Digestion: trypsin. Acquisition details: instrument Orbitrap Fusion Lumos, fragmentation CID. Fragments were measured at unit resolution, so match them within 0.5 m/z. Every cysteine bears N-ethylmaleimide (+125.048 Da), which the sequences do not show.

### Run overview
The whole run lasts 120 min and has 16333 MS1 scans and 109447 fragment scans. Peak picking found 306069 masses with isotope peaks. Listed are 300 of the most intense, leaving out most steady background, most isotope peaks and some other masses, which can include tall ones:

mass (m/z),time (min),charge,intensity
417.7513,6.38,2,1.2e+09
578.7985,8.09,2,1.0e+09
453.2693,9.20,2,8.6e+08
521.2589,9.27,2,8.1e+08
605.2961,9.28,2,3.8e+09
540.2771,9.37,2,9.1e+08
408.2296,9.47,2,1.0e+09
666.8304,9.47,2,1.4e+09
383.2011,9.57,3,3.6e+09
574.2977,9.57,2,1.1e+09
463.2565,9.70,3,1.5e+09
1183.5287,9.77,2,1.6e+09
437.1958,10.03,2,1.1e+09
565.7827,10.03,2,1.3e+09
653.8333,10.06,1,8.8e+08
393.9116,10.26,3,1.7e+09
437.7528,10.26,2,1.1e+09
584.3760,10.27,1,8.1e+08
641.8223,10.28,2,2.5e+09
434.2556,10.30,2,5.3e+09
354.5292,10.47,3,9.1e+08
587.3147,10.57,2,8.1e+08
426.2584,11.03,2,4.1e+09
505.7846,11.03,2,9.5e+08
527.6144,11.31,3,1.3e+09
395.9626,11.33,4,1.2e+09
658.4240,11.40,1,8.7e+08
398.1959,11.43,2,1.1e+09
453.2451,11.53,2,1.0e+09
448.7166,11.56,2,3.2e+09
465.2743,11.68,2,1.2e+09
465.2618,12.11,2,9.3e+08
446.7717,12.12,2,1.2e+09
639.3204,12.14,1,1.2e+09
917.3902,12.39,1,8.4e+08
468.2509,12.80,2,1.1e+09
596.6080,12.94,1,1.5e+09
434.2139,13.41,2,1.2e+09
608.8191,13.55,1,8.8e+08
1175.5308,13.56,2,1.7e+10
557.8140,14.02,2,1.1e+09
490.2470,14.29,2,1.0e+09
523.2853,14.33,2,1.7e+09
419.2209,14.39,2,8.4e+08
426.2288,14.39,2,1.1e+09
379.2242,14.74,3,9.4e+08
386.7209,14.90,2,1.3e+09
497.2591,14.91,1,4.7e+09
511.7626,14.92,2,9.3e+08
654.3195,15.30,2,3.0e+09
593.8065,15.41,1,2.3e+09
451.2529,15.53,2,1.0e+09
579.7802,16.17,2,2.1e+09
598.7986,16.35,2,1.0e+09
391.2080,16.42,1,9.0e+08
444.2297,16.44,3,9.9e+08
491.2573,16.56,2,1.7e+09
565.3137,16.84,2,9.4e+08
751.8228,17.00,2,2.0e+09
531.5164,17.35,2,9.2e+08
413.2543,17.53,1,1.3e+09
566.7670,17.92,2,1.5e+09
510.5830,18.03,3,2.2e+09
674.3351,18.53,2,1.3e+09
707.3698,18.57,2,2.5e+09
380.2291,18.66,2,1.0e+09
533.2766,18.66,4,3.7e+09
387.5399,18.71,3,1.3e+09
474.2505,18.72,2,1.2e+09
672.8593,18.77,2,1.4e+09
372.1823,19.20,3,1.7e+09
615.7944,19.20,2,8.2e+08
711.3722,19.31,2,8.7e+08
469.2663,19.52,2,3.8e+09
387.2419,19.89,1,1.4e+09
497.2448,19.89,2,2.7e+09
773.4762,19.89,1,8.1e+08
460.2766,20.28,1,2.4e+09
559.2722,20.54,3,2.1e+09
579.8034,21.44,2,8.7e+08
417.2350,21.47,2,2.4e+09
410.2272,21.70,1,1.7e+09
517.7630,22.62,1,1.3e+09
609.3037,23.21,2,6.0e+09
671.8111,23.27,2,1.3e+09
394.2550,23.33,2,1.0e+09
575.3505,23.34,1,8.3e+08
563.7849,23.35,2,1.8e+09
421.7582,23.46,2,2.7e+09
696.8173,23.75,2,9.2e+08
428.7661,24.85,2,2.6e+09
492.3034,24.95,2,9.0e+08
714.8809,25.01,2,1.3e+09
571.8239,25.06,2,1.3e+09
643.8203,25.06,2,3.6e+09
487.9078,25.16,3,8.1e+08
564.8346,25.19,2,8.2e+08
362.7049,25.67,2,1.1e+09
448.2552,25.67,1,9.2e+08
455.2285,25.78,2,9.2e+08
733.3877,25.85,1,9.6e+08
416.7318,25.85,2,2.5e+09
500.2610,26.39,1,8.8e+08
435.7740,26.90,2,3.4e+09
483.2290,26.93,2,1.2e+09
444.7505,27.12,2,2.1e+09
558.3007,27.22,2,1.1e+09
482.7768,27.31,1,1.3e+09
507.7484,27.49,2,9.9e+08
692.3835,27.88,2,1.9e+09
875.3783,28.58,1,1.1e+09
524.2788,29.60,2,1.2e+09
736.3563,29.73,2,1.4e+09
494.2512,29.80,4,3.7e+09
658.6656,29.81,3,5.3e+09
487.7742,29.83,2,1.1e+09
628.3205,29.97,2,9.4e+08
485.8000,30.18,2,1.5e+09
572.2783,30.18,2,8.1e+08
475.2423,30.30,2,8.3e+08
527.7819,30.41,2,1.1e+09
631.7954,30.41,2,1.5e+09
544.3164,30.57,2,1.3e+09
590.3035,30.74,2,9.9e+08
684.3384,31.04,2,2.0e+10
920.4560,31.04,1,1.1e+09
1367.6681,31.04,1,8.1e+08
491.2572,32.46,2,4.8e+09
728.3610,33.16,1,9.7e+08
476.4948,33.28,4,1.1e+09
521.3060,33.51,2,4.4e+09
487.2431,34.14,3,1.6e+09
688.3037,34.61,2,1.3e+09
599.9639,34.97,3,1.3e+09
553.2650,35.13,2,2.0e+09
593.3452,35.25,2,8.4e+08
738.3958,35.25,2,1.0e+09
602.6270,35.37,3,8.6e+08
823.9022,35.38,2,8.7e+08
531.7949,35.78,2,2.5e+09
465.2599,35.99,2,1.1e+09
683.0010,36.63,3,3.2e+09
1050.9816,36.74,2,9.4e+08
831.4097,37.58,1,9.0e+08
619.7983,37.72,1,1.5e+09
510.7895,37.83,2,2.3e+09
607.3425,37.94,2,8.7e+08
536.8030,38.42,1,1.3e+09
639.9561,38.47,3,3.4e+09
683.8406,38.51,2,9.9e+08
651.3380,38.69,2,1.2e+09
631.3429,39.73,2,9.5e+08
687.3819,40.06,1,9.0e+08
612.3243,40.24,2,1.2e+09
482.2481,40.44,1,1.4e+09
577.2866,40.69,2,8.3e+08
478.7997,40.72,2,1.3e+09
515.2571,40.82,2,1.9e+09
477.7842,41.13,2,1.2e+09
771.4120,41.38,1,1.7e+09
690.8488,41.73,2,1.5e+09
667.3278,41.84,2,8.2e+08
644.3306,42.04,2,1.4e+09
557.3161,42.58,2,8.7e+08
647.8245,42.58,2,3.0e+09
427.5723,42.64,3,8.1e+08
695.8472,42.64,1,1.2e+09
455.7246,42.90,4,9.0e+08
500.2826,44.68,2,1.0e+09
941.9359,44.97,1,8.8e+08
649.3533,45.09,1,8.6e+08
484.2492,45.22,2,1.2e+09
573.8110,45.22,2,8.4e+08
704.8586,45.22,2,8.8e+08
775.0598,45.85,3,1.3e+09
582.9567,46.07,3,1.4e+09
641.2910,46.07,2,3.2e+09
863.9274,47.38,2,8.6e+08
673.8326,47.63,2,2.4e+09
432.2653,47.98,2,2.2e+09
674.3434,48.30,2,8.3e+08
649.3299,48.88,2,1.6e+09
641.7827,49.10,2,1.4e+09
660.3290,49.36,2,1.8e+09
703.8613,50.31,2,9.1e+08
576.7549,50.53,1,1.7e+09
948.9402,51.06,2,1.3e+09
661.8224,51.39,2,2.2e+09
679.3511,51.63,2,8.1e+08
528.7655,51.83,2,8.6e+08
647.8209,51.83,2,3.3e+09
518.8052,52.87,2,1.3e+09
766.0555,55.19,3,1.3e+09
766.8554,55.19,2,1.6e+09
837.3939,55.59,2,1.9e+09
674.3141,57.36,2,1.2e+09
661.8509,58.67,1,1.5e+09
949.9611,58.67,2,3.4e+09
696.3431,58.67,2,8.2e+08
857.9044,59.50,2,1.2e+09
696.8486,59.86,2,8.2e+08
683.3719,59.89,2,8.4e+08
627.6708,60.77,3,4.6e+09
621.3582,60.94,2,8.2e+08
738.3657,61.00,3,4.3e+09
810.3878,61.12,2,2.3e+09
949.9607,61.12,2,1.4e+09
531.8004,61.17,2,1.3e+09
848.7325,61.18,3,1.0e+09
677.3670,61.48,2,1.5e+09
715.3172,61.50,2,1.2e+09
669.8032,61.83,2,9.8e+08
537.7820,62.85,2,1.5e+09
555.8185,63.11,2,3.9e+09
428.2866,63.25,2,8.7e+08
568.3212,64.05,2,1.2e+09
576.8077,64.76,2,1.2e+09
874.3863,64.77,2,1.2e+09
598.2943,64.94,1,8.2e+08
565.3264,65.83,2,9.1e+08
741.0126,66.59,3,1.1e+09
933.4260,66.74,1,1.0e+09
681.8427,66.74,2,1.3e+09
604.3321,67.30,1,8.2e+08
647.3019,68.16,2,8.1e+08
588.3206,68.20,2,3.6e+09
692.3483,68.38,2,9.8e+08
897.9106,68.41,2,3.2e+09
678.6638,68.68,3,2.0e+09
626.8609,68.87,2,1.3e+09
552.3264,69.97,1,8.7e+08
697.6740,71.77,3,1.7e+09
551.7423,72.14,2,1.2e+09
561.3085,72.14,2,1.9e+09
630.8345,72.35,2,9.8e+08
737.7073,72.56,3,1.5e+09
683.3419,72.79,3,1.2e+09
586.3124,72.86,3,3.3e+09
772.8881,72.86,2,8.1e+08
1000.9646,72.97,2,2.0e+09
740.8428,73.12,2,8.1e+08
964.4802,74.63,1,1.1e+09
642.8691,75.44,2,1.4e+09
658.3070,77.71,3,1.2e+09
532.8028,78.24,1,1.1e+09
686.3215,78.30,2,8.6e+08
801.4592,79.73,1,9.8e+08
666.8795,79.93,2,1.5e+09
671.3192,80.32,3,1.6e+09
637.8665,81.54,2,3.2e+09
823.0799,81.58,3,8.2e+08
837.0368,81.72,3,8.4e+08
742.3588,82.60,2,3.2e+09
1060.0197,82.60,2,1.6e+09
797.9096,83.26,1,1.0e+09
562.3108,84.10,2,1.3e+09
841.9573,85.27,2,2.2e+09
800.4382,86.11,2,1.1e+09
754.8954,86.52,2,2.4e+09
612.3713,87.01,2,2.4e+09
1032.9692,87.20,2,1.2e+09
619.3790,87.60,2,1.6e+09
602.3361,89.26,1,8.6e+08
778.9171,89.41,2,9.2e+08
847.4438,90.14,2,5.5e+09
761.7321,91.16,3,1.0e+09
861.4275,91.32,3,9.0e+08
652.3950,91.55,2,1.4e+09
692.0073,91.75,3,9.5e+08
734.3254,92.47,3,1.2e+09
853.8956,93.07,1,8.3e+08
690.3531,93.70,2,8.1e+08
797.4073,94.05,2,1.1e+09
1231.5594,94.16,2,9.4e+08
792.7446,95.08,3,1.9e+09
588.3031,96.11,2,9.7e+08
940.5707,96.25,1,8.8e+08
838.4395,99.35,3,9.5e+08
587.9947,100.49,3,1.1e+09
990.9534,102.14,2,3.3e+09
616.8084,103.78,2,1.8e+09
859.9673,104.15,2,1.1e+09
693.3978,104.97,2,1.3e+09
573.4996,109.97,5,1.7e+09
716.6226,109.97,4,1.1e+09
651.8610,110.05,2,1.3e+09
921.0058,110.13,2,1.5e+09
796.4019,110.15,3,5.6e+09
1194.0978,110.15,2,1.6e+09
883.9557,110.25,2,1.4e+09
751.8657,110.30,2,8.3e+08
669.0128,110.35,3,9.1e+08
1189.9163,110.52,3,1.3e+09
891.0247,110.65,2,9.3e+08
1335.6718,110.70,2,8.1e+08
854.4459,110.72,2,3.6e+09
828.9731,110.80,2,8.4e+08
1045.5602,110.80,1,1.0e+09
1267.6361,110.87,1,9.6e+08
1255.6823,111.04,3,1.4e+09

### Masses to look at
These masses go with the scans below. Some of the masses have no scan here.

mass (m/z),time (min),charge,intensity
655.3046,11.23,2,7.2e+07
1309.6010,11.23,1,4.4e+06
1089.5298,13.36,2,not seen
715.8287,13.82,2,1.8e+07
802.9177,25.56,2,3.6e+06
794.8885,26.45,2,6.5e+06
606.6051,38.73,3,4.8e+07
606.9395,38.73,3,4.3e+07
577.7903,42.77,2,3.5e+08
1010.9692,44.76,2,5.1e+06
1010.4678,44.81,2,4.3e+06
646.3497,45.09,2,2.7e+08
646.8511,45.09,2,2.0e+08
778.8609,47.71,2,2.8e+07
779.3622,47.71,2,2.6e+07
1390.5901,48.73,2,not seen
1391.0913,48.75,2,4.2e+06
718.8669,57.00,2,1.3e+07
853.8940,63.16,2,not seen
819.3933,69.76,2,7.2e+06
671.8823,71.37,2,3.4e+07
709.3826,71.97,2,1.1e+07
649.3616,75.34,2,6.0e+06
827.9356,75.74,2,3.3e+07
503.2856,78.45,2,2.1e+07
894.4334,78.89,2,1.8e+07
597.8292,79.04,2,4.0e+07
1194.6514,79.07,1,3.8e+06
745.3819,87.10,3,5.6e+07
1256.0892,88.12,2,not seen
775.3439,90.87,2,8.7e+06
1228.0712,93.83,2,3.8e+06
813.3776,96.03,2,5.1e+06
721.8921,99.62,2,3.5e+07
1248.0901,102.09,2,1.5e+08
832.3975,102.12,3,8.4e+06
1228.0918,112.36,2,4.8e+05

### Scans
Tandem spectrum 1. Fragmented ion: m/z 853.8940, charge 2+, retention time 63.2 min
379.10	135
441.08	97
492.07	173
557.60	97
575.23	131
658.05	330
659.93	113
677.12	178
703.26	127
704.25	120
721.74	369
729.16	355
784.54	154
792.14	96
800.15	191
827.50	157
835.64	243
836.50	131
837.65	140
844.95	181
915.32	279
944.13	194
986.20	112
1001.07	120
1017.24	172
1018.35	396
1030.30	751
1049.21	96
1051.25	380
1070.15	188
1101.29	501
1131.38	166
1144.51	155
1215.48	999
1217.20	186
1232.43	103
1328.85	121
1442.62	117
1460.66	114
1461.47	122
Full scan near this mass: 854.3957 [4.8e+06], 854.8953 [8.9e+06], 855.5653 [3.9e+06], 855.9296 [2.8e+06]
Candidates, best first:
- TYNINADDAACAIAR - 99%
Identified fragments: 379.10 is b3, 492.07 is b4, 658.05 is y5, 677.12 is b6, 721.74 is y13 2+, 729.16 is y6, 792.14 is b7, 800.15 is y7, 844.95 is precursor-H2O 2+, 915.32 is y8, 1030.30 is y9, 1049.21 is b10, 1101.29 is y10, 1215.48 is y11, 1442.62 is y13, 1461.47 is b13

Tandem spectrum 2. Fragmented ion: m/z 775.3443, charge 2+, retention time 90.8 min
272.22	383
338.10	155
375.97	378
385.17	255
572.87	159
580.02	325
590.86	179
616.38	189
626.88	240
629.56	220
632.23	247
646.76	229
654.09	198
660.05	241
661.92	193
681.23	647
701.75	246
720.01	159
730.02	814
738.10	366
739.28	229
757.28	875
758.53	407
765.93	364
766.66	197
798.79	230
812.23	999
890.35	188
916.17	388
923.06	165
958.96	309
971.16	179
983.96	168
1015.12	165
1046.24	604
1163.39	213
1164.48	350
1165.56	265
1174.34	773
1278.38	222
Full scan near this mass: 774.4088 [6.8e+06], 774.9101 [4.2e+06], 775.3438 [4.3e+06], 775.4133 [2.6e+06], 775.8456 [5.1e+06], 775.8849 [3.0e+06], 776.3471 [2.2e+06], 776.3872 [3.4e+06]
Candidates, best first:
- FCQSFMTELYR - 99%
Identified fragments: 338.10 is y2, 375.97 is b2, 580.02 is y4, 681.23 is y5, 701.75 is y10 2+, 738.10 is b5, 739.28 is b5 13C, 765.93 is precursor-H2O 2+, 812.23 is y6, 1046.24 is y8, 1174.34 is y9

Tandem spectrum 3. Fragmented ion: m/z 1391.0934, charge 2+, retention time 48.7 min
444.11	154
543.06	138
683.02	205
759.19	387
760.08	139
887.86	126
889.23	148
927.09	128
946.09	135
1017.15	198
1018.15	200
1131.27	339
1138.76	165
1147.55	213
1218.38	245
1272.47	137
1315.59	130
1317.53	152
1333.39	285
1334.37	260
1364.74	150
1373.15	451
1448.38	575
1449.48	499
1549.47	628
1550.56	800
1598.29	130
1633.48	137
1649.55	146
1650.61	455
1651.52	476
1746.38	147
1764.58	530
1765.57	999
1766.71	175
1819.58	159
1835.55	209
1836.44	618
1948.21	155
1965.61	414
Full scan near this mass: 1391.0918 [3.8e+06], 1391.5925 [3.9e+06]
Candidates, best first:
- EEVEITDEANTTDDSNEESEVEAPK at M+1 - 99%
Identified fragments: 444.11 is y4, 543.06 is y5, 683.02 is b6-H2O, 759.19 is y7, 760.08 is y7 13C, 927.09 is b8-H2O, 1017.15 is y9, 1131.27 is y10, 1147.55 is y21 2+, 1218.38 is y11, 1333.39 is y12, 1334.37 is y12 13C, 1448.38 is y13, 1449.48 is y13 13C, 1549.47 is y14, 1633.48 is y15-NH3, 1649.55 is b15, 1650.61 is y15, 1651.52 is y15 13C, 1764.58 is y16, 1835.55 is y17

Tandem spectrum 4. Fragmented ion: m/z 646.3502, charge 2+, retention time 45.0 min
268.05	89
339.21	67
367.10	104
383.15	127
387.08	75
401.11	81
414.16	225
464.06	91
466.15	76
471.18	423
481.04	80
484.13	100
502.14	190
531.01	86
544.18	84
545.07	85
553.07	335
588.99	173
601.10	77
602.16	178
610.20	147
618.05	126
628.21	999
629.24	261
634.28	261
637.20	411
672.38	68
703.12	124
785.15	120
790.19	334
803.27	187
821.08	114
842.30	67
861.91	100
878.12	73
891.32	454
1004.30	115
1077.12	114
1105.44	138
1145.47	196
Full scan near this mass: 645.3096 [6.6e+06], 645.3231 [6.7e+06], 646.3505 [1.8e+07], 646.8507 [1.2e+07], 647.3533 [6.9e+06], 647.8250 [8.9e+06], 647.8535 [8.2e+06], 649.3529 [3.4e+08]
Candidates, best first:
- SVTLTSTMGPGIK - 99%
Identified fragments: 383.15 is b4-H2O, 401.11 is b4, 414.16 is y4, 471.18 is y5, 484.13 is b5-H2O, 502.14 is b5, 544.18 is y11-H2O 2+, 553.07 is y11 2+, 602.16 is y6, 637.20 is precursor-H2O 2+, 672.38 is b7-H2O, 703.12 is y7, 790.19 is y8, 803.27 is b8-H2O, 878.12 is b9, 891.32 is y9, 1004.30 is y10, 1105.44 is y11, 1145.47 is b12

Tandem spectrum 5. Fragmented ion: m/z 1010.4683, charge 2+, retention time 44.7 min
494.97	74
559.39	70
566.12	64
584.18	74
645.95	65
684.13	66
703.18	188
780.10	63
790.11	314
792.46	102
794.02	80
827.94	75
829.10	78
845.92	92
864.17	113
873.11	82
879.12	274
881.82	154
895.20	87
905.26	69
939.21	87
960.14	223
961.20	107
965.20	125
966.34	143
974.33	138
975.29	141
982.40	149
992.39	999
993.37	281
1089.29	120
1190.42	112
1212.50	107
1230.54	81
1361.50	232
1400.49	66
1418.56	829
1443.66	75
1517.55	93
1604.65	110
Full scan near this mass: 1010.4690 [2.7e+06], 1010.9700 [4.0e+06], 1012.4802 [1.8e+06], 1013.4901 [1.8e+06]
Candidates, best first:
- ASVSASVGGNTEGLSGSCSPK - 99%
Identified fragments: 584.18 is b7-H2O, 703.18 is y6, 790.11 is y7, 881.82 is y18 2+, 975.29 is y20 2+, 1089.29 is y10, 1190.42 is y11, 1212.50 is b14-H2O, 1230.54 is b14, 1361.50 is y13, 1400.49 is y14-H2O, 1418.56 is y14, 1443.66 is b17-H2O, 1517.55 is y15, 1604.65 is y16

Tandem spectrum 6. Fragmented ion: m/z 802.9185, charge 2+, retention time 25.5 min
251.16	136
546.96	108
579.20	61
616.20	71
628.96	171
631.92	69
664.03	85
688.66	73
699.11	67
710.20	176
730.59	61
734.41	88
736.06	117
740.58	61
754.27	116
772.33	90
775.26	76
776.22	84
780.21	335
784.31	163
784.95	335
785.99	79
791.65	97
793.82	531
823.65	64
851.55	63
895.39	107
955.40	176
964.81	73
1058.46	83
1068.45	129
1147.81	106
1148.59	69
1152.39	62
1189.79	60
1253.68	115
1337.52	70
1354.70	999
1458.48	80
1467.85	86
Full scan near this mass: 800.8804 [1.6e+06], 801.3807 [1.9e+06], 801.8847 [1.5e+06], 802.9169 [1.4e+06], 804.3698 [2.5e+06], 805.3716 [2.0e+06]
Candidates, best first:
- HITTNNTIYGTELK - 99%
Identified fragments: 251.16 is b2, 546.96 is y5, 710.20 is y6, 734.41 is y13 2+, 754.27 is a7, 793.82 is precursor-H2O 2+, 895.39 is b8, 1058.46 is b9, 1152.39 is y10, 1253.68 is y11, 1337.52 is y12-NH3, 1354.70 is y12, 1458.48 is b13, 1467.85 is y13

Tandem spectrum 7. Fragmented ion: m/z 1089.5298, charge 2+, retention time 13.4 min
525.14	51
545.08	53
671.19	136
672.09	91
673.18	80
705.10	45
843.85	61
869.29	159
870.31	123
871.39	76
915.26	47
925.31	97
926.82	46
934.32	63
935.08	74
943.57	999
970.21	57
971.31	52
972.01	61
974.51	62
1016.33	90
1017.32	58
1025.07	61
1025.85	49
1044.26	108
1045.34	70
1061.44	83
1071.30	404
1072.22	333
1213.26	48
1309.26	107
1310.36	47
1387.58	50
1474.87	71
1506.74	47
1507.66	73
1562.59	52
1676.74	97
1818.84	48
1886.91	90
Candidates, best first: unknown

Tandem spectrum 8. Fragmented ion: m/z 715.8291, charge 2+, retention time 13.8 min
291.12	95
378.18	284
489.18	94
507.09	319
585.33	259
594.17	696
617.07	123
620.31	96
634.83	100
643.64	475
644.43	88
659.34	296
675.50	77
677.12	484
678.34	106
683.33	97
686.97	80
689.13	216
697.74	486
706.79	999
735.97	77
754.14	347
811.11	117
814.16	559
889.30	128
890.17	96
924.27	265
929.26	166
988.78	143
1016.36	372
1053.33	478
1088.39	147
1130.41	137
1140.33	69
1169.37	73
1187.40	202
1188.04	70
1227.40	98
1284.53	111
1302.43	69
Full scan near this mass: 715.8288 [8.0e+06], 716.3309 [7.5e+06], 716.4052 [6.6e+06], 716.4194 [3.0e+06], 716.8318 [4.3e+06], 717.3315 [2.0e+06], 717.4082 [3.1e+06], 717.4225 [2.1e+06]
Candidates, best first:
- GSVGNSDHGLESSGK - 99%
Identified fragments: 291.12 is y3, 378.18 is y4, 489.18 is y5-H2O, 507.09 is y5, 585.33 is y12-H2O 2+, 594.17 is y12 2+, 617.07 is b7, 620.31 is y6, 634.83 is y13-H2O 2+, 643.64 is y13 2+, 677.12 is y7, 706.79 is precursor-H2O 2+, 735.97 is b8-H2O, 754.14 is b8, 811.11 is b9, 814.16 is y8, 924.27 is b10, 929.26 is y9, 1016.36 is y10, 1053.33 is b11, 1130.41 is y11, 1140.33 is b12, 1169.37 is y12-H2O, 1187.40 is y12, 1227.40 is b13, 1284.53 is b14

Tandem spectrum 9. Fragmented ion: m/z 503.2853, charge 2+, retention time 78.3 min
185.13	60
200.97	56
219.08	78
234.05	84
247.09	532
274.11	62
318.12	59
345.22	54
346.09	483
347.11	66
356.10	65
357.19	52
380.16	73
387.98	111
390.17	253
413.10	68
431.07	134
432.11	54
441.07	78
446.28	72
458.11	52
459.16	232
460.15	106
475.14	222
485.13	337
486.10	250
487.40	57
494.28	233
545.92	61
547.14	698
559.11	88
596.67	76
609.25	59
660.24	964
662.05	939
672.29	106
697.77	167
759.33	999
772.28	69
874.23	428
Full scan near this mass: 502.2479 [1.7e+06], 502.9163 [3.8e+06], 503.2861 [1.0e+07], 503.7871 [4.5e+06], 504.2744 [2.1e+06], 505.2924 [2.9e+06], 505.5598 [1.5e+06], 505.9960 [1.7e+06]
Candidates, best first:
- MDVISLISK - 99%
Identified fragments: 219.08 is a2, 234.05 is y2, 247.09 is b2, 274.11 is y5 2+, 318.12 is a3, 346.09 is b3, 380.16 is y7 2+, 431.07 is a4, 441.07 is b4-H2O, 459.16 is b4, 494.28 is precursor-H2O 2+, 545.92 is b5, 547.14 is y5, 660.24 is y6, 759.33 is y7, 772.28 is b7, 874.23 is y8

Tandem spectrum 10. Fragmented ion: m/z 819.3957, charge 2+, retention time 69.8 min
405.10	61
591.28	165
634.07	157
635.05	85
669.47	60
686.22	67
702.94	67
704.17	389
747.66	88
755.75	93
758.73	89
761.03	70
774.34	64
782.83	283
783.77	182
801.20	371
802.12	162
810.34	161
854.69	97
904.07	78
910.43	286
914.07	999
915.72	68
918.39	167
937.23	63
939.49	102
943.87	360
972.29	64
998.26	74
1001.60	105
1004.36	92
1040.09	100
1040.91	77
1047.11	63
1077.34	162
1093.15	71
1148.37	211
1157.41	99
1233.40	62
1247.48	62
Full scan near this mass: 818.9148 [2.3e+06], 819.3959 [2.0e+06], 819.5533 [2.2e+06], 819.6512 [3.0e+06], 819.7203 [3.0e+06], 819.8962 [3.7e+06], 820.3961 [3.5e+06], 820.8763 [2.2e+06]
Candidates, best first:
- IYNVADEEIWETR - 99%
Identified fragments: 405.10 is y3, 591.28 is y4, 686.22 is y5-H2O, 704.17 is y5, 810.34 is precursor-H2O 2+, 1077.34 is y8, 1148.37 is y9, 1233.40 is b10, 1247.48 is y10

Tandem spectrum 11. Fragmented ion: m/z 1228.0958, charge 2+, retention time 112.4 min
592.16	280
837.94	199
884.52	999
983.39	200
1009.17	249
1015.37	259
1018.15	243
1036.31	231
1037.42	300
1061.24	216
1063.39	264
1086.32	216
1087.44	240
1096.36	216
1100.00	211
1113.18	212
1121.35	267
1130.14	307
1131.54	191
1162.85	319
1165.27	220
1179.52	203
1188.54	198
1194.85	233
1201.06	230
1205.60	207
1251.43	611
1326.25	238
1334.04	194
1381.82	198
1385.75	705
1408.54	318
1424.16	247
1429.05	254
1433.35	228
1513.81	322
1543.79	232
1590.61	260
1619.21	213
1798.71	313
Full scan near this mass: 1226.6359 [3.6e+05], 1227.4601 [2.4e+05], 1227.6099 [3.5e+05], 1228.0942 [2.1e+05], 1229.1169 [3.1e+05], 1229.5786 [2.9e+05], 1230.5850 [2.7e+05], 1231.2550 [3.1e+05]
Candidates, best first: unassigned

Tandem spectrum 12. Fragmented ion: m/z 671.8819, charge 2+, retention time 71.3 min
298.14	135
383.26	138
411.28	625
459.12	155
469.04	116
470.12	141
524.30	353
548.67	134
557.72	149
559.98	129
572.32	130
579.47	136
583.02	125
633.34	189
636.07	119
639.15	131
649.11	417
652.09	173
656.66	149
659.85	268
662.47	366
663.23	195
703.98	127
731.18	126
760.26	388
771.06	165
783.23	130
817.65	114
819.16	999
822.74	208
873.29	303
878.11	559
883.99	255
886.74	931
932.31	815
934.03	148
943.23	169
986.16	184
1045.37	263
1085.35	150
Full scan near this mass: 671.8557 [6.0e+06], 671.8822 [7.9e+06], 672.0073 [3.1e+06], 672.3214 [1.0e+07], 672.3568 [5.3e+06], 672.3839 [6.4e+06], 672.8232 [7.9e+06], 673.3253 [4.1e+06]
Candidates, best first:
- IALLIDADNVSAK - 99%
Identified fragments: 298.14 is b3, 383.26 is a4, 411.28 is b4, 524.30 is b5, 633.34 is y6, 639.15 is b6, 662.47 is precursor-H2O 2+, 819.16 is y8, 932.31 is y9, 1045.37 is y10

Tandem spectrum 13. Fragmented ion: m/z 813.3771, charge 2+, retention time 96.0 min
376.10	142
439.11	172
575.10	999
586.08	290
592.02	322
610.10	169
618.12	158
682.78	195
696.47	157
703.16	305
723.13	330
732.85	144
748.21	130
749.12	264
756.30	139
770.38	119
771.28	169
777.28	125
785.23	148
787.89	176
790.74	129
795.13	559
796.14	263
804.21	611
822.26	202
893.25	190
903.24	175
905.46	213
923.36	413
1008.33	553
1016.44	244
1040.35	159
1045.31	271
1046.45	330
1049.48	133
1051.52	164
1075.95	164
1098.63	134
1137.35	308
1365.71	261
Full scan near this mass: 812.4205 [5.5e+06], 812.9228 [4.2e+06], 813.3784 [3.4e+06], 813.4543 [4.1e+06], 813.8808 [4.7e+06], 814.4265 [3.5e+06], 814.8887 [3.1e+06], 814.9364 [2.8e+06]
Candidates, best first:
- LFDLEDSGYFYTR - 99%
Identified fragments: 376.10 is b3, 439.11 is y3, 586.08 is y4, 618.12 is b5, 749.12 is y5, 804.21 is precursor-H2O 2+, 893.25 is y7, 1008.33 is y8, 1040.35 is b9, 1137.35 is y9

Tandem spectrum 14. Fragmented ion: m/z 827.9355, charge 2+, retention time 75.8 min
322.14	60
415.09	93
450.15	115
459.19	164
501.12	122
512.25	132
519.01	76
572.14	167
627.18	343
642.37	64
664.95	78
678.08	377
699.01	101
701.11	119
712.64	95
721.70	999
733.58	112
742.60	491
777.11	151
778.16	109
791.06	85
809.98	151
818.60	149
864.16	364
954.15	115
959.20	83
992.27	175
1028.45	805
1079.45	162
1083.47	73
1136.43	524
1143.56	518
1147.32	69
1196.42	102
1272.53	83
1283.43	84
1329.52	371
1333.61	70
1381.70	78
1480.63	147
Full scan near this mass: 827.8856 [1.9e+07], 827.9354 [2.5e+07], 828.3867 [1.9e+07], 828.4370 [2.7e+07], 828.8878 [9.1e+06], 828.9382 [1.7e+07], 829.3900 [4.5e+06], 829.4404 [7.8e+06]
Candidates, best first:
- VLLGEDPTEEINAVR - 99%
Identified fragments: 459.19 is y4, 512.25 is b5, 572.14 is y5, 627.18 is b6, 664.95 is y12 2+, 701.11 is y6, 721.70 is y13 2+, 818.60 is precursor-H2O 2+, 954.15 is b9, 1028.45 is y9, 1083.47 is b10, 1143.56 is y10, 1196.42 is b11, 1272.53 is y11, 1329.52 is y12, 1381.70 is b13, 1480.63 is b14

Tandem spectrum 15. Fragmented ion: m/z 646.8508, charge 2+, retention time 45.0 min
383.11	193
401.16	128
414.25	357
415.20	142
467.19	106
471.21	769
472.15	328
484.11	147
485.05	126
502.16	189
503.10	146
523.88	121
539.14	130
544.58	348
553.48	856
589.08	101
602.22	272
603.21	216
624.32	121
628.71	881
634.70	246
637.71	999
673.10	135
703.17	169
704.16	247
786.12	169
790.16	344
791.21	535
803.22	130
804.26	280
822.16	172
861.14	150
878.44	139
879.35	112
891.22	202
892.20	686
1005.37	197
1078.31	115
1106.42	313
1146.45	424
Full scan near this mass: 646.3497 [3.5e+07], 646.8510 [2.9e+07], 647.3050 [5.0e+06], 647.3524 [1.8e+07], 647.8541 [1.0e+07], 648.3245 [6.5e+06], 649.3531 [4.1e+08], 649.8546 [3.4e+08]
Candidates, best first:
- SVTLTSTMGPGIK at M+1 - 99%
Identified fragments: 383.11 is b4-H2O, 401.16 is b4, 414.25 is y4, 471.21 is y5, 472.15 is y5 13C, 484.11 is b5-H2O, 502.16 is b5, 553.48 is y11 2+, 589.08 is b6, 602.22 is y6, 637.71 is precursor-H2O 2+, 703.17 is y7, 790.16 is y8, 803.22 is b8-H2O, 878.44 is b9, 891.22 is y9

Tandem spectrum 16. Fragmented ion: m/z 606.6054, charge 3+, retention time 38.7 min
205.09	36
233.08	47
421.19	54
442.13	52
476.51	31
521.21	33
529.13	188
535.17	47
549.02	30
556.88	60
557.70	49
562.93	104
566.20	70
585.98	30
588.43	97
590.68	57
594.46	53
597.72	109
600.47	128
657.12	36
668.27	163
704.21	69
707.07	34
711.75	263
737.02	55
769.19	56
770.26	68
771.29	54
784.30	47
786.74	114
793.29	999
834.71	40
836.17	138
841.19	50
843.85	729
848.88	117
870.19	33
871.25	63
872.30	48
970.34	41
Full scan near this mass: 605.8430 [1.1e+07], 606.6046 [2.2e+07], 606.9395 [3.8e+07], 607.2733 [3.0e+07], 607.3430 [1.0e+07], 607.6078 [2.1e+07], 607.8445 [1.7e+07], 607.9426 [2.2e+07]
Candidates, best first:
- MTYSHEVEHMCVVK - 99%
Identified fragments: 205.09 is a2, 233.08 is b2, 421.19 is y6 2+, 535.17 is y8 2+, 562.93 is y13 3+, 668.27 is y10 2+, 704.21 is y5, 711.75 is y11 2+, 786.74 is b12 2+, 793.29 is y12 2+, 836.17 is b13 2+, 843.85 is y13 2+, 970.34 is y7

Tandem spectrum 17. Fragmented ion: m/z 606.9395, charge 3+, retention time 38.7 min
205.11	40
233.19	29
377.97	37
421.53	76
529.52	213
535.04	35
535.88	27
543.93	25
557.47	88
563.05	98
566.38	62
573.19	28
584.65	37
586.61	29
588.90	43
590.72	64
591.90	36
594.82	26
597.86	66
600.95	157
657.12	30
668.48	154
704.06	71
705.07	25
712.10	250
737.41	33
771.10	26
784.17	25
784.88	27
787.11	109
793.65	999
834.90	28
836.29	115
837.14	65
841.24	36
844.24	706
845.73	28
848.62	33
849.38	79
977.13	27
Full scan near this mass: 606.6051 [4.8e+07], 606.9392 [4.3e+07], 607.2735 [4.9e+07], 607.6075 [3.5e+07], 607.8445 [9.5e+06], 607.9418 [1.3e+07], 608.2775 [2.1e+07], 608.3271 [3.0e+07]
Candidates, best first:
- MTYSHEVEHMCVVK at M+1 - 99%
Identified fragments: 205.11 is a2, 233.19 is b2, 529.52 is y12 3+, 563.05 is y13 3+, 573.19 is y4, 600.95 is precursor-H2O 3+, 668.48 is y10 2+, 712.10 is y11 2+, 737.41 is b11 2+, 787.11 is b12 2+, 793.65 is y12 2+, 836.29 is b13 2+, 844.24 is y13 2+

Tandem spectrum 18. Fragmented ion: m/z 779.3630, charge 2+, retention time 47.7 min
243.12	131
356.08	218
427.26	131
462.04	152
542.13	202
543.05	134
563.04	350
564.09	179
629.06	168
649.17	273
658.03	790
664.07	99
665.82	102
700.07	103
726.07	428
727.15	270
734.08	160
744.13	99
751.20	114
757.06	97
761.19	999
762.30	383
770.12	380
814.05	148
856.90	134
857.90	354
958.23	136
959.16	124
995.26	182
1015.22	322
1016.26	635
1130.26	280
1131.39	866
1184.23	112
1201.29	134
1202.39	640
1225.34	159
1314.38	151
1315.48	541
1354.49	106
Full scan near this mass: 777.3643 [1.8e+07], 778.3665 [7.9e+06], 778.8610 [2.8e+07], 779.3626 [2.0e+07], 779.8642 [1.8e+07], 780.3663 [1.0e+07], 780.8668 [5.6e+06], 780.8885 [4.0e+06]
Candidates, best first:
- LELADGTMYTEEGK at M+1 - 99%
Identified fragments: 243.12 is b2, 356.08 is b3, 427.26 is b4, 462.04 is y4, 542.13 is b5, 563.04 is y5, 658.03 is y12 2+, 700.07 is b7, 726.07 is y6, 770.12 is precursor-H2O 2+, 958.23 is y8, 1015.22 is y9, 1130.26 is y10, 1184.23 is y11-NH3, 1201.29 is y11, 1314.38 is y12

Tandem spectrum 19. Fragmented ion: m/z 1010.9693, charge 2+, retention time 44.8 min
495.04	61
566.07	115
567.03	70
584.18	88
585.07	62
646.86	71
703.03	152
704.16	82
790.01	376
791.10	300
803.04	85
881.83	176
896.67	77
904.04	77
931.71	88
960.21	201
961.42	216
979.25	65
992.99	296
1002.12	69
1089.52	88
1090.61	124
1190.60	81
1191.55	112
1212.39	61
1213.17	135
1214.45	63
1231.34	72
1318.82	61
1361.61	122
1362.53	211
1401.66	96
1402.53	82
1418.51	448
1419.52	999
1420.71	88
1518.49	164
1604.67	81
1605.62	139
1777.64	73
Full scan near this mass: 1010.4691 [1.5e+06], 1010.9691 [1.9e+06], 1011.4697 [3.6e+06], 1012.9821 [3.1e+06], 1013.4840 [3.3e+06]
Candidates, best first:
- ASVSASVGGNTEGLSGSCSPK at M+1 - 85%
- ASVSASVGGN[+0.9840]TEGLSGSCSPK - 5%
Identified fragments (first sequence): 584.18 is b7-H2O, 703.03 is y6, 704.16 is y6 13C, 790.01 is y7, 803.04 is y16 2+, 881.83 is y18 2+, 931.71 is y19 2+, 960.21 is y9, 1089.52 is y10, 1190.60 is y11, 1212.39 is b14-H2O, 1361.61 is y13, 1418.51 is y14, 1604.67 is y16

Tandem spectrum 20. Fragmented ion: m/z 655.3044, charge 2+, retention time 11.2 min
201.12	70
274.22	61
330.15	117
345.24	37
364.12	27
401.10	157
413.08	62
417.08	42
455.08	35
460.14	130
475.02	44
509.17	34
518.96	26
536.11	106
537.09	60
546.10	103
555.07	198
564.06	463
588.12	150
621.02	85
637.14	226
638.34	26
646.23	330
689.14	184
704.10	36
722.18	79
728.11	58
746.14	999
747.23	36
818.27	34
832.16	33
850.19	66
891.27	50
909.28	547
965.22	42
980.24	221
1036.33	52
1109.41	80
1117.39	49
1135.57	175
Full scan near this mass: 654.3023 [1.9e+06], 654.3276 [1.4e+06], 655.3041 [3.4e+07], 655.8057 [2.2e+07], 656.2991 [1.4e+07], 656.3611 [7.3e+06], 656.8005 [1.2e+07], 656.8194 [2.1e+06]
Candidates, best first:
- AEEAYGTQDAVR - 99%
Identified fragments: 201.12 is b2, 274.22 is y2, 330.15 is b3, 401.10 is b4, 455.08 is y8 2+, 460.14 is y4, 536.11 is a5, 546.10 is b5-H2O, 555.07 is y10 2+, 564.06 is b5, 588.12 is y5, 621.02 is b6, 646.23 is precursor-H2O 2+, 689.14 is y6, 704.10 is b7-H2O, 722.18 is b7, 746.14 is y7, 747.23 is y7 13C, 832.16 is b8-H2O, 850.19 is b8, 891.27 is y8-H2O, 909.28 is y8, 965.22 is b9, 980.24 is y9, 1036.33 is b10, 1109.41 is y10, 1117.39 is b11-H2O, 1135.57 is b11

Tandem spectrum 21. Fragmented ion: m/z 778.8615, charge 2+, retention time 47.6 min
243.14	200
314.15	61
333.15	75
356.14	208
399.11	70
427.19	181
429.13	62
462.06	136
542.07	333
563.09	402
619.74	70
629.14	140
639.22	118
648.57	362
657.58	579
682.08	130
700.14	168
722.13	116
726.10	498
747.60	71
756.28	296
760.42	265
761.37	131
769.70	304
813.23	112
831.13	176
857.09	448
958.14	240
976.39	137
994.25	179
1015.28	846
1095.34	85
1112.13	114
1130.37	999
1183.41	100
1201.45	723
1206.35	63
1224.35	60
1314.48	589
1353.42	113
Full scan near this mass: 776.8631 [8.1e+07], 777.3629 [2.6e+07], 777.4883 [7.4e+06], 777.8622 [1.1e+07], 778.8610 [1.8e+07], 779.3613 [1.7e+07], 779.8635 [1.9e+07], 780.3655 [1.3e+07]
Candidates, best first:
- LELADGTMYTEEGK - 99%
Identified fragments: 243.14 is b2, 333.15 is y3, 356.14 is b3, 399.11 is a4, 427.19 is b4, 429.13 is y7 2+, 462.06 is y4, 542.07 is b5, 563.09 is y5, 657.58 is y12 2+, 682.08 is b7-H2O, 700.14 is b7, 722.13 is y13 2+, 726.10 is y6, 769.70 is precursor-H2O 2+, 813.23 is b8-H2O, 831.13 is b8, 857.09 is y7, 958.14 is y8, 976.39 is b9-H2O, 994.25 is b9, 1015.28 is y9, 1095.34 is b10, 1130.37 is y10, 1183.41 is y11-H2O, 1201.45 is y11, 1206.35 is b11-H2O, 1224.35 is b11, 1314.48 is y12, 1353.42 is b12

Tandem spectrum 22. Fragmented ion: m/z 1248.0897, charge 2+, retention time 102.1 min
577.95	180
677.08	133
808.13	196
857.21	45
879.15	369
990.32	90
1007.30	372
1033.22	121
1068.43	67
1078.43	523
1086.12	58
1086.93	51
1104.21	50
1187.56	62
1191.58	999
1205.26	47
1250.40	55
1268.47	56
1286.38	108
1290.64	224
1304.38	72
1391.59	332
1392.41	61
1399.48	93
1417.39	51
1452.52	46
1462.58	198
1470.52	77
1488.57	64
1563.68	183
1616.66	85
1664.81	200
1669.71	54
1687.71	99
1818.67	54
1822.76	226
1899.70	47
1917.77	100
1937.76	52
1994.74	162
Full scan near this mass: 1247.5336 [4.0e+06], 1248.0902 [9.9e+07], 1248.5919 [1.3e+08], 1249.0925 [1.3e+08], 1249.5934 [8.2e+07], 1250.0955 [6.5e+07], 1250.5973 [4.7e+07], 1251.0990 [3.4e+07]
Candidates, best first:
- TNDVAGDGTTTATVLAQAMVNEGMK - 99%
Identified fragments: 577.95 is y5, 677.08 is y6, 808.13 is y7, 879.15 is y8, 990.32 is y9-NH3, 1007.30 is y9, 1033.22 is b11, 1078.43 is y10, 1104.21 is b12, 1187.56 is b13-H2O, 1191.58 is y11, 1205.26 is b13, 1286.38 is b14-H2O, 1290.64 is y12, 1304.38 is b14, 1391.59 is y13, 1392.41 is y13 13C, 1399.48 is b15-H2O, 1417.39 is b15, 1462.58 is y14, 1470.52 is b16-H2O, 1488.57 is b16, 1563.68 is y15, 1616.66 is b17, 1664.81 is y16, 1669.71 is b18-H2O, 1687.71 is b18, 1818.67 is b19, 1822.76 is y18, 1899.70 is b20-H2O, 1917.77 is b20, 1937.76 is y19, 1994.74 is y20

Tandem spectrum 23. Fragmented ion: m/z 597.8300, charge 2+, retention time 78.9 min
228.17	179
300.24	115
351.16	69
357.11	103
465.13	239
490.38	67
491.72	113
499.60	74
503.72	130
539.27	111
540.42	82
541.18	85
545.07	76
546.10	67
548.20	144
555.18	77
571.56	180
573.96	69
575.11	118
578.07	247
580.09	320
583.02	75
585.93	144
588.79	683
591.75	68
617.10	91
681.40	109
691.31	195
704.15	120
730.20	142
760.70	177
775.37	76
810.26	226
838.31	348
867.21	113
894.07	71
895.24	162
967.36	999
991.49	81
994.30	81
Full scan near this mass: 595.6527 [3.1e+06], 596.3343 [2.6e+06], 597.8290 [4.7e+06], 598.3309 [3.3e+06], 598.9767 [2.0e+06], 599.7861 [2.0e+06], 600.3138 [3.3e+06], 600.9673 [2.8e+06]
Candidates, best first:
- VQEFLLNFGK - 99%
Identified fragments: 228.17 is b2, 351.16 is y3, 357.11 is b3, 465.13 is y4, 539.27 is y9-H2O 2+, 548.20 is y9 2+, 578.07 is y5, 588.79 is precursor-H2O 2+, 617.10 is b5, 691.31 is y6, 730.20 is b6, 838.31 is y7, 967.36 is y8, 991.49 is b8

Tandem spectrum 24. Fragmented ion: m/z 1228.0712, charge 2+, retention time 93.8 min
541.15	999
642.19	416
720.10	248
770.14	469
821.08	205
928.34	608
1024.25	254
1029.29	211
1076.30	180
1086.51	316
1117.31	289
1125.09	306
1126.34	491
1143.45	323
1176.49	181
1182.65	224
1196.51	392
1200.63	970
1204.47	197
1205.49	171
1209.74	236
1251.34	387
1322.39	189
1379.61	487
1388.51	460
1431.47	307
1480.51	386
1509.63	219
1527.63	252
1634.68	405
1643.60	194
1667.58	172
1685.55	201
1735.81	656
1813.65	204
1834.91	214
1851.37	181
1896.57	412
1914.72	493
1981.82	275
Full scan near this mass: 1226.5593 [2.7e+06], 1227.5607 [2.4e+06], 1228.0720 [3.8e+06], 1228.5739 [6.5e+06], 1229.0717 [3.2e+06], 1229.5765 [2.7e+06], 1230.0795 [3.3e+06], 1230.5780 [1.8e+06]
Candidates, best first:
- GADM[+15.9949]VFVTCGMGGGTGTGATPVVAR at M+2 - 50%
- GADMVFVTCGM[+15.9949]GGGTGTGATPVVAR at M+2 - 40%
Identified fragments (first sequence): 541.15 is y5, 642.19 is y6, 770.14 is y8, 928.34 is y10, 1029.29 is y11, 1086.51 is y12, 1143.45 is y13, 1200.63 is y14, 1388.51 is y16

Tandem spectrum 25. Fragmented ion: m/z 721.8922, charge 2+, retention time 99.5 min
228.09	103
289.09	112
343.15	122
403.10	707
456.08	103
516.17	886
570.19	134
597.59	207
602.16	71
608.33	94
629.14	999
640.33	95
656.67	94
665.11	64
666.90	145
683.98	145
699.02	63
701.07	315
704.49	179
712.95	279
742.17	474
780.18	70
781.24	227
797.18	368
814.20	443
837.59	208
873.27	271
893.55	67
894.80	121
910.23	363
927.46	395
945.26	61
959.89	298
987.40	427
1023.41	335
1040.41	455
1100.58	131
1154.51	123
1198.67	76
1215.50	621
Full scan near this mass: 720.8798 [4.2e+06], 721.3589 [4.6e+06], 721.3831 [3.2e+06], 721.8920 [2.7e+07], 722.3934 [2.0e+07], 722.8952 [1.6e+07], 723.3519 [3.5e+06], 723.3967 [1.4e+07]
Candidates, best first:
- NIDLNMILLNNR - 99%
Identified fragments: 228.09 is b2, 289.09 is y2, 343.15 is b3, 403.10 is y3, 456.08 is b4, 516.17 is y4, 570.19 is b5, 608.33 is y10 2+, 629.14 is y5, 665.11 is y11 2+, 701.07 is b6, 712.95 is precursor-H2O 2+, 742.17 is y6, 814.20 is b7, 873.27 is y7, 927.46 is b8, 987.40 is y8, 1023.41 is b9-NH3, 1040.41 is b9, 1100.58 is y9, 1154.51 is b10, 1198.67 is y10-NH3, 1215.50 is y10

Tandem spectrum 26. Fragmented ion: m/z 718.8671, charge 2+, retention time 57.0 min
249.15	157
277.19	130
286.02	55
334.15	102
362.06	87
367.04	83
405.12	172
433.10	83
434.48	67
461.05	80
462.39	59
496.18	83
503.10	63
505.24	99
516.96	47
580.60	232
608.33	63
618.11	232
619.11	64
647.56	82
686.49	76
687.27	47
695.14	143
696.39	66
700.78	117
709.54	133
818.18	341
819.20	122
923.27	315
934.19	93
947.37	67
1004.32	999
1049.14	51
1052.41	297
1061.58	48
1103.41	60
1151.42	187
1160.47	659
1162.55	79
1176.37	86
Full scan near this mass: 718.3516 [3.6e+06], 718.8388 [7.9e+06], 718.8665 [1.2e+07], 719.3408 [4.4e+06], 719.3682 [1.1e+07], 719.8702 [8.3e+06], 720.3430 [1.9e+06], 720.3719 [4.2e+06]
Candidates, best first:
- YIGVGESIDDLQK - 99%
Identified fragments: 249.15 is a2, 277.19 is b2, 334.15 is b3, 405.12 is a4, 433.10 is b4, 503.10 is y4, 580.60 is y11 2+, 618.11 is y5, 709.54 is precursor-H2O 2+, 818.18 is y7, 934.19 is b9, 947.37 is y8, 1004.32 is y9, 1049.14 is b10, 1103.41 is y10, 1160.47 is y11, 1162.55 is b11

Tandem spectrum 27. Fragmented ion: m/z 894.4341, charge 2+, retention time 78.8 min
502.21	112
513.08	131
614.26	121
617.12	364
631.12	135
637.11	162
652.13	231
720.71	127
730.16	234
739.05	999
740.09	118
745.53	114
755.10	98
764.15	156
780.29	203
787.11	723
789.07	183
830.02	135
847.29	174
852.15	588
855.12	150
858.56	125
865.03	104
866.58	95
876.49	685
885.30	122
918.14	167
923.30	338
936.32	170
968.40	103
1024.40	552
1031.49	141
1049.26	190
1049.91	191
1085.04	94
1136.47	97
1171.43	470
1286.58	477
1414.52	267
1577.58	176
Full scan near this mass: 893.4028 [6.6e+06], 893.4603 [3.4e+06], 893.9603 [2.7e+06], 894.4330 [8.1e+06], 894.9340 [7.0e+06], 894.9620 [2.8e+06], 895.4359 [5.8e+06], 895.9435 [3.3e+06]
Candidates, best first:
- PLYQDFTAISNEAYR - 99%
Identified fragments: 502.21 is b4, 513.08 is y9 2+, 617.12 is b5, 652.13 is y5, 739.05 is y6, 740.09 is y6 13C, 764.15 is b6, 780.29 is y13-H2O 2+, 847.29 is b7-H2O, 852.15 is y7, 885.30 is precursor-H2O 2+, 923.30 is y8, 936.32 is b8, 1024.40 is y9, 1049.26 is b9, 1136.47 is b10, 1171.43 is y10, 1286.58 is y11, 1414.52 is y12, 1577.58 is y13

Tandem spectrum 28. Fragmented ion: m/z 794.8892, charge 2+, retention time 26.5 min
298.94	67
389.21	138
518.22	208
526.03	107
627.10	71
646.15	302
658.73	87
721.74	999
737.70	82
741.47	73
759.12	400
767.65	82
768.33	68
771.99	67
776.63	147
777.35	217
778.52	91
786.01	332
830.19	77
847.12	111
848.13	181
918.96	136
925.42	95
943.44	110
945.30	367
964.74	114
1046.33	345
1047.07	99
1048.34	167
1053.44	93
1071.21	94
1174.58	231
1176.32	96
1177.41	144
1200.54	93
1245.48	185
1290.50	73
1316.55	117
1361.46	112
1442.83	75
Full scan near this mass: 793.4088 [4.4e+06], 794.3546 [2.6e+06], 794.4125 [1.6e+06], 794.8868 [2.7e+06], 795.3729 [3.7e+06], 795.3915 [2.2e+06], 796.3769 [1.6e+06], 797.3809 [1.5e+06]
Candidates, best first:
- NGTAAQTWLQENQK - 99%
Identified fragments: 389.21 is y3, 518.22 is y4, 526.03 is b6-NH3, 627.10 is b7-NH3, 646.15 is y5, 658.73 is y11 2+, 737.70 is y13 2+, 741.47 is y6-H2O, 759.12 is y6, 786.01 is precursor-H2O 2+, 830.19 is b8, 925.42 is b9-H2O, 943.44 is b9, 945.30 is y7, 1046.33 is y8, 1053.44 is b10-H2O, 1071.21 is b10, 1174.58 is y9, 1200.54 is b11, 1245.48 is y10, 1316.55 is y11, 1442.83 is b13

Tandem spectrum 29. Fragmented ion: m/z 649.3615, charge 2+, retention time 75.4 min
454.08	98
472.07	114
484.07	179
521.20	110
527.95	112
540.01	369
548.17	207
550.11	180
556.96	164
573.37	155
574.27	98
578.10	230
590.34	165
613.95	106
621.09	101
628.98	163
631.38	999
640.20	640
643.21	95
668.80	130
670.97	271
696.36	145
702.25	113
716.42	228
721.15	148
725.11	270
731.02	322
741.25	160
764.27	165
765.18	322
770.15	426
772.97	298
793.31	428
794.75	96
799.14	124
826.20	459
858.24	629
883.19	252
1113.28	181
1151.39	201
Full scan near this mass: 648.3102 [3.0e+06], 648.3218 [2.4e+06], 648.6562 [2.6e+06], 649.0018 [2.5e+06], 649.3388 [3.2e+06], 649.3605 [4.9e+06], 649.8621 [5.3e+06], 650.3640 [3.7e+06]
Candidates, best first:
- LASSLTFGQFVK - 99%
Identified fragments: 454.08 is b5-H2O, 472.07 is b5, 521.20 is y4, 578.10 is y5, 640.20 is precursor-H2O 2+, 702.25 is b7-H2O, 725.11 is y6, 826.20 is y7, 1113.28 is y10, 1151.39 is b11

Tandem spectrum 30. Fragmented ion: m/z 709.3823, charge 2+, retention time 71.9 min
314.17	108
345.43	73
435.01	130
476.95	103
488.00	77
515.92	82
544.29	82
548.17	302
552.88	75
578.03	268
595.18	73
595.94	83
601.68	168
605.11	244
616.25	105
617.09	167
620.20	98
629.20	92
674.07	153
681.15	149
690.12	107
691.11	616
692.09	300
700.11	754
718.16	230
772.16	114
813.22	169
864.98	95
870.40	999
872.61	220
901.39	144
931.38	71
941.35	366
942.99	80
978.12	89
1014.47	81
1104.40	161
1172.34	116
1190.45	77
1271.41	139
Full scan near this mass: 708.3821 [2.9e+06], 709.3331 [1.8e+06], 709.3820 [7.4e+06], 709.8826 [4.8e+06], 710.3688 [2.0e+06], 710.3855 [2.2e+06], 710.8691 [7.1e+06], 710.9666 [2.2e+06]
Candidates, best first:
- IAEYAGLPLDEVK - 99%
Identified fragments: 314.17 is b3, 476.95 is b4, 548.17 is b5, 552.88 is y10 2+, 605.11 is b6, 617.09 is y11 2+, 718.16 is b7, 813.22 is y7, 870.40 is y8, 941.35 is y9, 1104.40 is y10, 1172.34 is b11, 1271.41 is b12

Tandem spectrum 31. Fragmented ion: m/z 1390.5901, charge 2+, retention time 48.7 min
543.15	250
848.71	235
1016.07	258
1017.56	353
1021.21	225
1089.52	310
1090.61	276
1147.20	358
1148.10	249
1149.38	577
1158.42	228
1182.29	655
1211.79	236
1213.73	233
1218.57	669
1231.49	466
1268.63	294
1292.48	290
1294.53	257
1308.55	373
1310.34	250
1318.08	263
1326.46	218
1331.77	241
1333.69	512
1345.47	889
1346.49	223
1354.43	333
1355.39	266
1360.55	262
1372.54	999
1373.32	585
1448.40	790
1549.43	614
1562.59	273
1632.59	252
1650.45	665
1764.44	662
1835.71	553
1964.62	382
Candidates, best first:
- EEVEITDEANTTDDSNEESEVEAPK - 99%
Identified fragments: 543.15 is y5, 1017.56 is y9, 1211.79 is y22 2+, 1218.57 is y11, 1231.49 is b11, 1326.46 is y24 2+, 1333.69 is y12, 1448.40 is y13, 1549.43 is y14, 1562.59 is b14, 1632.59 is b15-NH3 or y15-H2O, 1650.45 is y15, 1764.44 is y16, 1835.71 is y17, 1964.62 is y18

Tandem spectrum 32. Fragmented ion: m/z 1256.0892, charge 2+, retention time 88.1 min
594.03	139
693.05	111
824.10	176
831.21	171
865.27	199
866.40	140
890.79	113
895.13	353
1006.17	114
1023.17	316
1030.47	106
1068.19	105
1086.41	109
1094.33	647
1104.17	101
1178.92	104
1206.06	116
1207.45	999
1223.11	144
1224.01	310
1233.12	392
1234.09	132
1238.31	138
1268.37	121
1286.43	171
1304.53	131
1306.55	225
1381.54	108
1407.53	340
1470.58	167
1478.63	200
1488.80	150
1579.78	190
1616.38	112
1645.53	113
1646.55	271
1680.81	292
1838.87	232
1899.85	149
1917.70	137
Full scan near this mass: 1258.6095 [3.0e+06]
Against scan 22, the neutral mass is about 16.00 Da heavier. Shared peaks include scan 22's b12, b14, b16 and b20. Shifted by that mass: scan 22's y5 to 594.03, y6 to 693.05, y7 to 824.10, y8 to 895.13, y9 to 1023.17.
Candidates, best first:
- TNDVAGDGTTTATVLAQAMVNEGM[+15.9949]K - 98%
Identified fragments: 594.03 is y5, 693.05 is y6, 824.10 is y7, 831.21 is b9, 895.13 is y8, 1006.17 is y20 2+ or y9-NH3, 1023.17 is y9, 1086.41 is b12-H2O, 1094.33 is y10, 1104.17 is b12, 1207.45 is y11, 1286.43 is b14-H2O, 1304.53 is b14, 1306.55 is y12, 1407.53 is y13, 1470.58 is b16-H2O, 1478.63 is y14, 1488.80 is b16, 1579.78 is y15, 1680.81 is y16, 1838.87 is y18, 1899.85 is b20-H2O, 1917.70 is b20

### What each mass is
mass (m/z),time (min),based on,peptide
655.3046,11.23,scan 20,AEEAYGTQDAVR
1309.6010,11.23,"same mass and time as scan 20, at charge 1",AEEAYGTQDAVR
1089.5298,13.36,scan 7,unknown
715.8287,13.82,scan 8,GSVGNSDHGLESSGK
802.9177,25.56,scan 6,HITTNNTIYGTELK
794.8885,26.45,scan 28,NGTAAQTWLQENQK
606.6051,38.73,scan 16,MTYSHEVEHMCVVK
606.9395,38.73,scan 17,MTYSHEVEHMCVVK at M+1
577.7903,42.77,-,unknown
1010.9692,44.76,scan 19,ASVSASVGGNTEGLSGSCSPK at M+1
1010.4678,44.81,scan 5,ASVSASVGGNTEGLSGSCSPK
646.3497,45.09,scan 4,SVTLTSTMGPGIK
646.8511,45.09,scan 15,SVTLTSTMGPGIK at M+1
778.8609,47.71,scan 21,LELADGTMYTEEGK
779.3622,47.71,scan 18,LELADGTMYTEEGK at M+1
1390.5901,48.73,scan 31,EEVEITDEANTTDDSNEESEVEAPK
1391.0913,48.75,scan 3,EEVEITDEANTTDDSNEESEVEAPK at M+1
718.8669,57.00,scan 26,YIGVGESIDDLQK
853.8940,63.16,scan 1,TYNINADDAACAIAR
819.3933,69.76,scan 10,IYNVADEEIWETR
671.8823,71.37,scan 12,IALLIDADNVSAK
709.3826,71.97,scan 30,IAEYAGLPLDEVK
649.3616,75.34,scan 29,LASSLTFGQFVK
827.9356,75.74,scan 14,VLLGEDPTEEINAVR
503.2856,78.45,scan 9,MDVISLISK
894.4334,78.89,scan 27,PLYQDFTAISNEAYR
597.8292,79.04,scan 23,VQEFLLNFGK
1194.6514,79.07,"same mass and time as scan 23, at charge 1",VQEFLLNFGK
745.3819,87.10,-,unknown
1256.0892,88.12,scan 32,TNDVAGDGTTTATVLAQAMVNEGM[+15.9949]K
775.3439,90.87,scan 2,FCQSFMTELYR
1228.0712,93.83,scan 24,GADM[+15.9949]VFVTCGMGGGTGTGATPVVAR at M+2 (site uncertain)
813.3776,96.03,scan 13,LFDLEDSGYFYTR
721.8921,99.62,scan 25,NIDLNMILLNNR
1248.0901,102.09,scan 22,TNDVAGDGTTTATVLAQAMVNEGMK
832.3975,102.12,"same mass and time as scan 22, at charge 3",TNDVAGDGTTTATVLAQAMVNEGMK
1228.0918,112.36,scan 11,unknown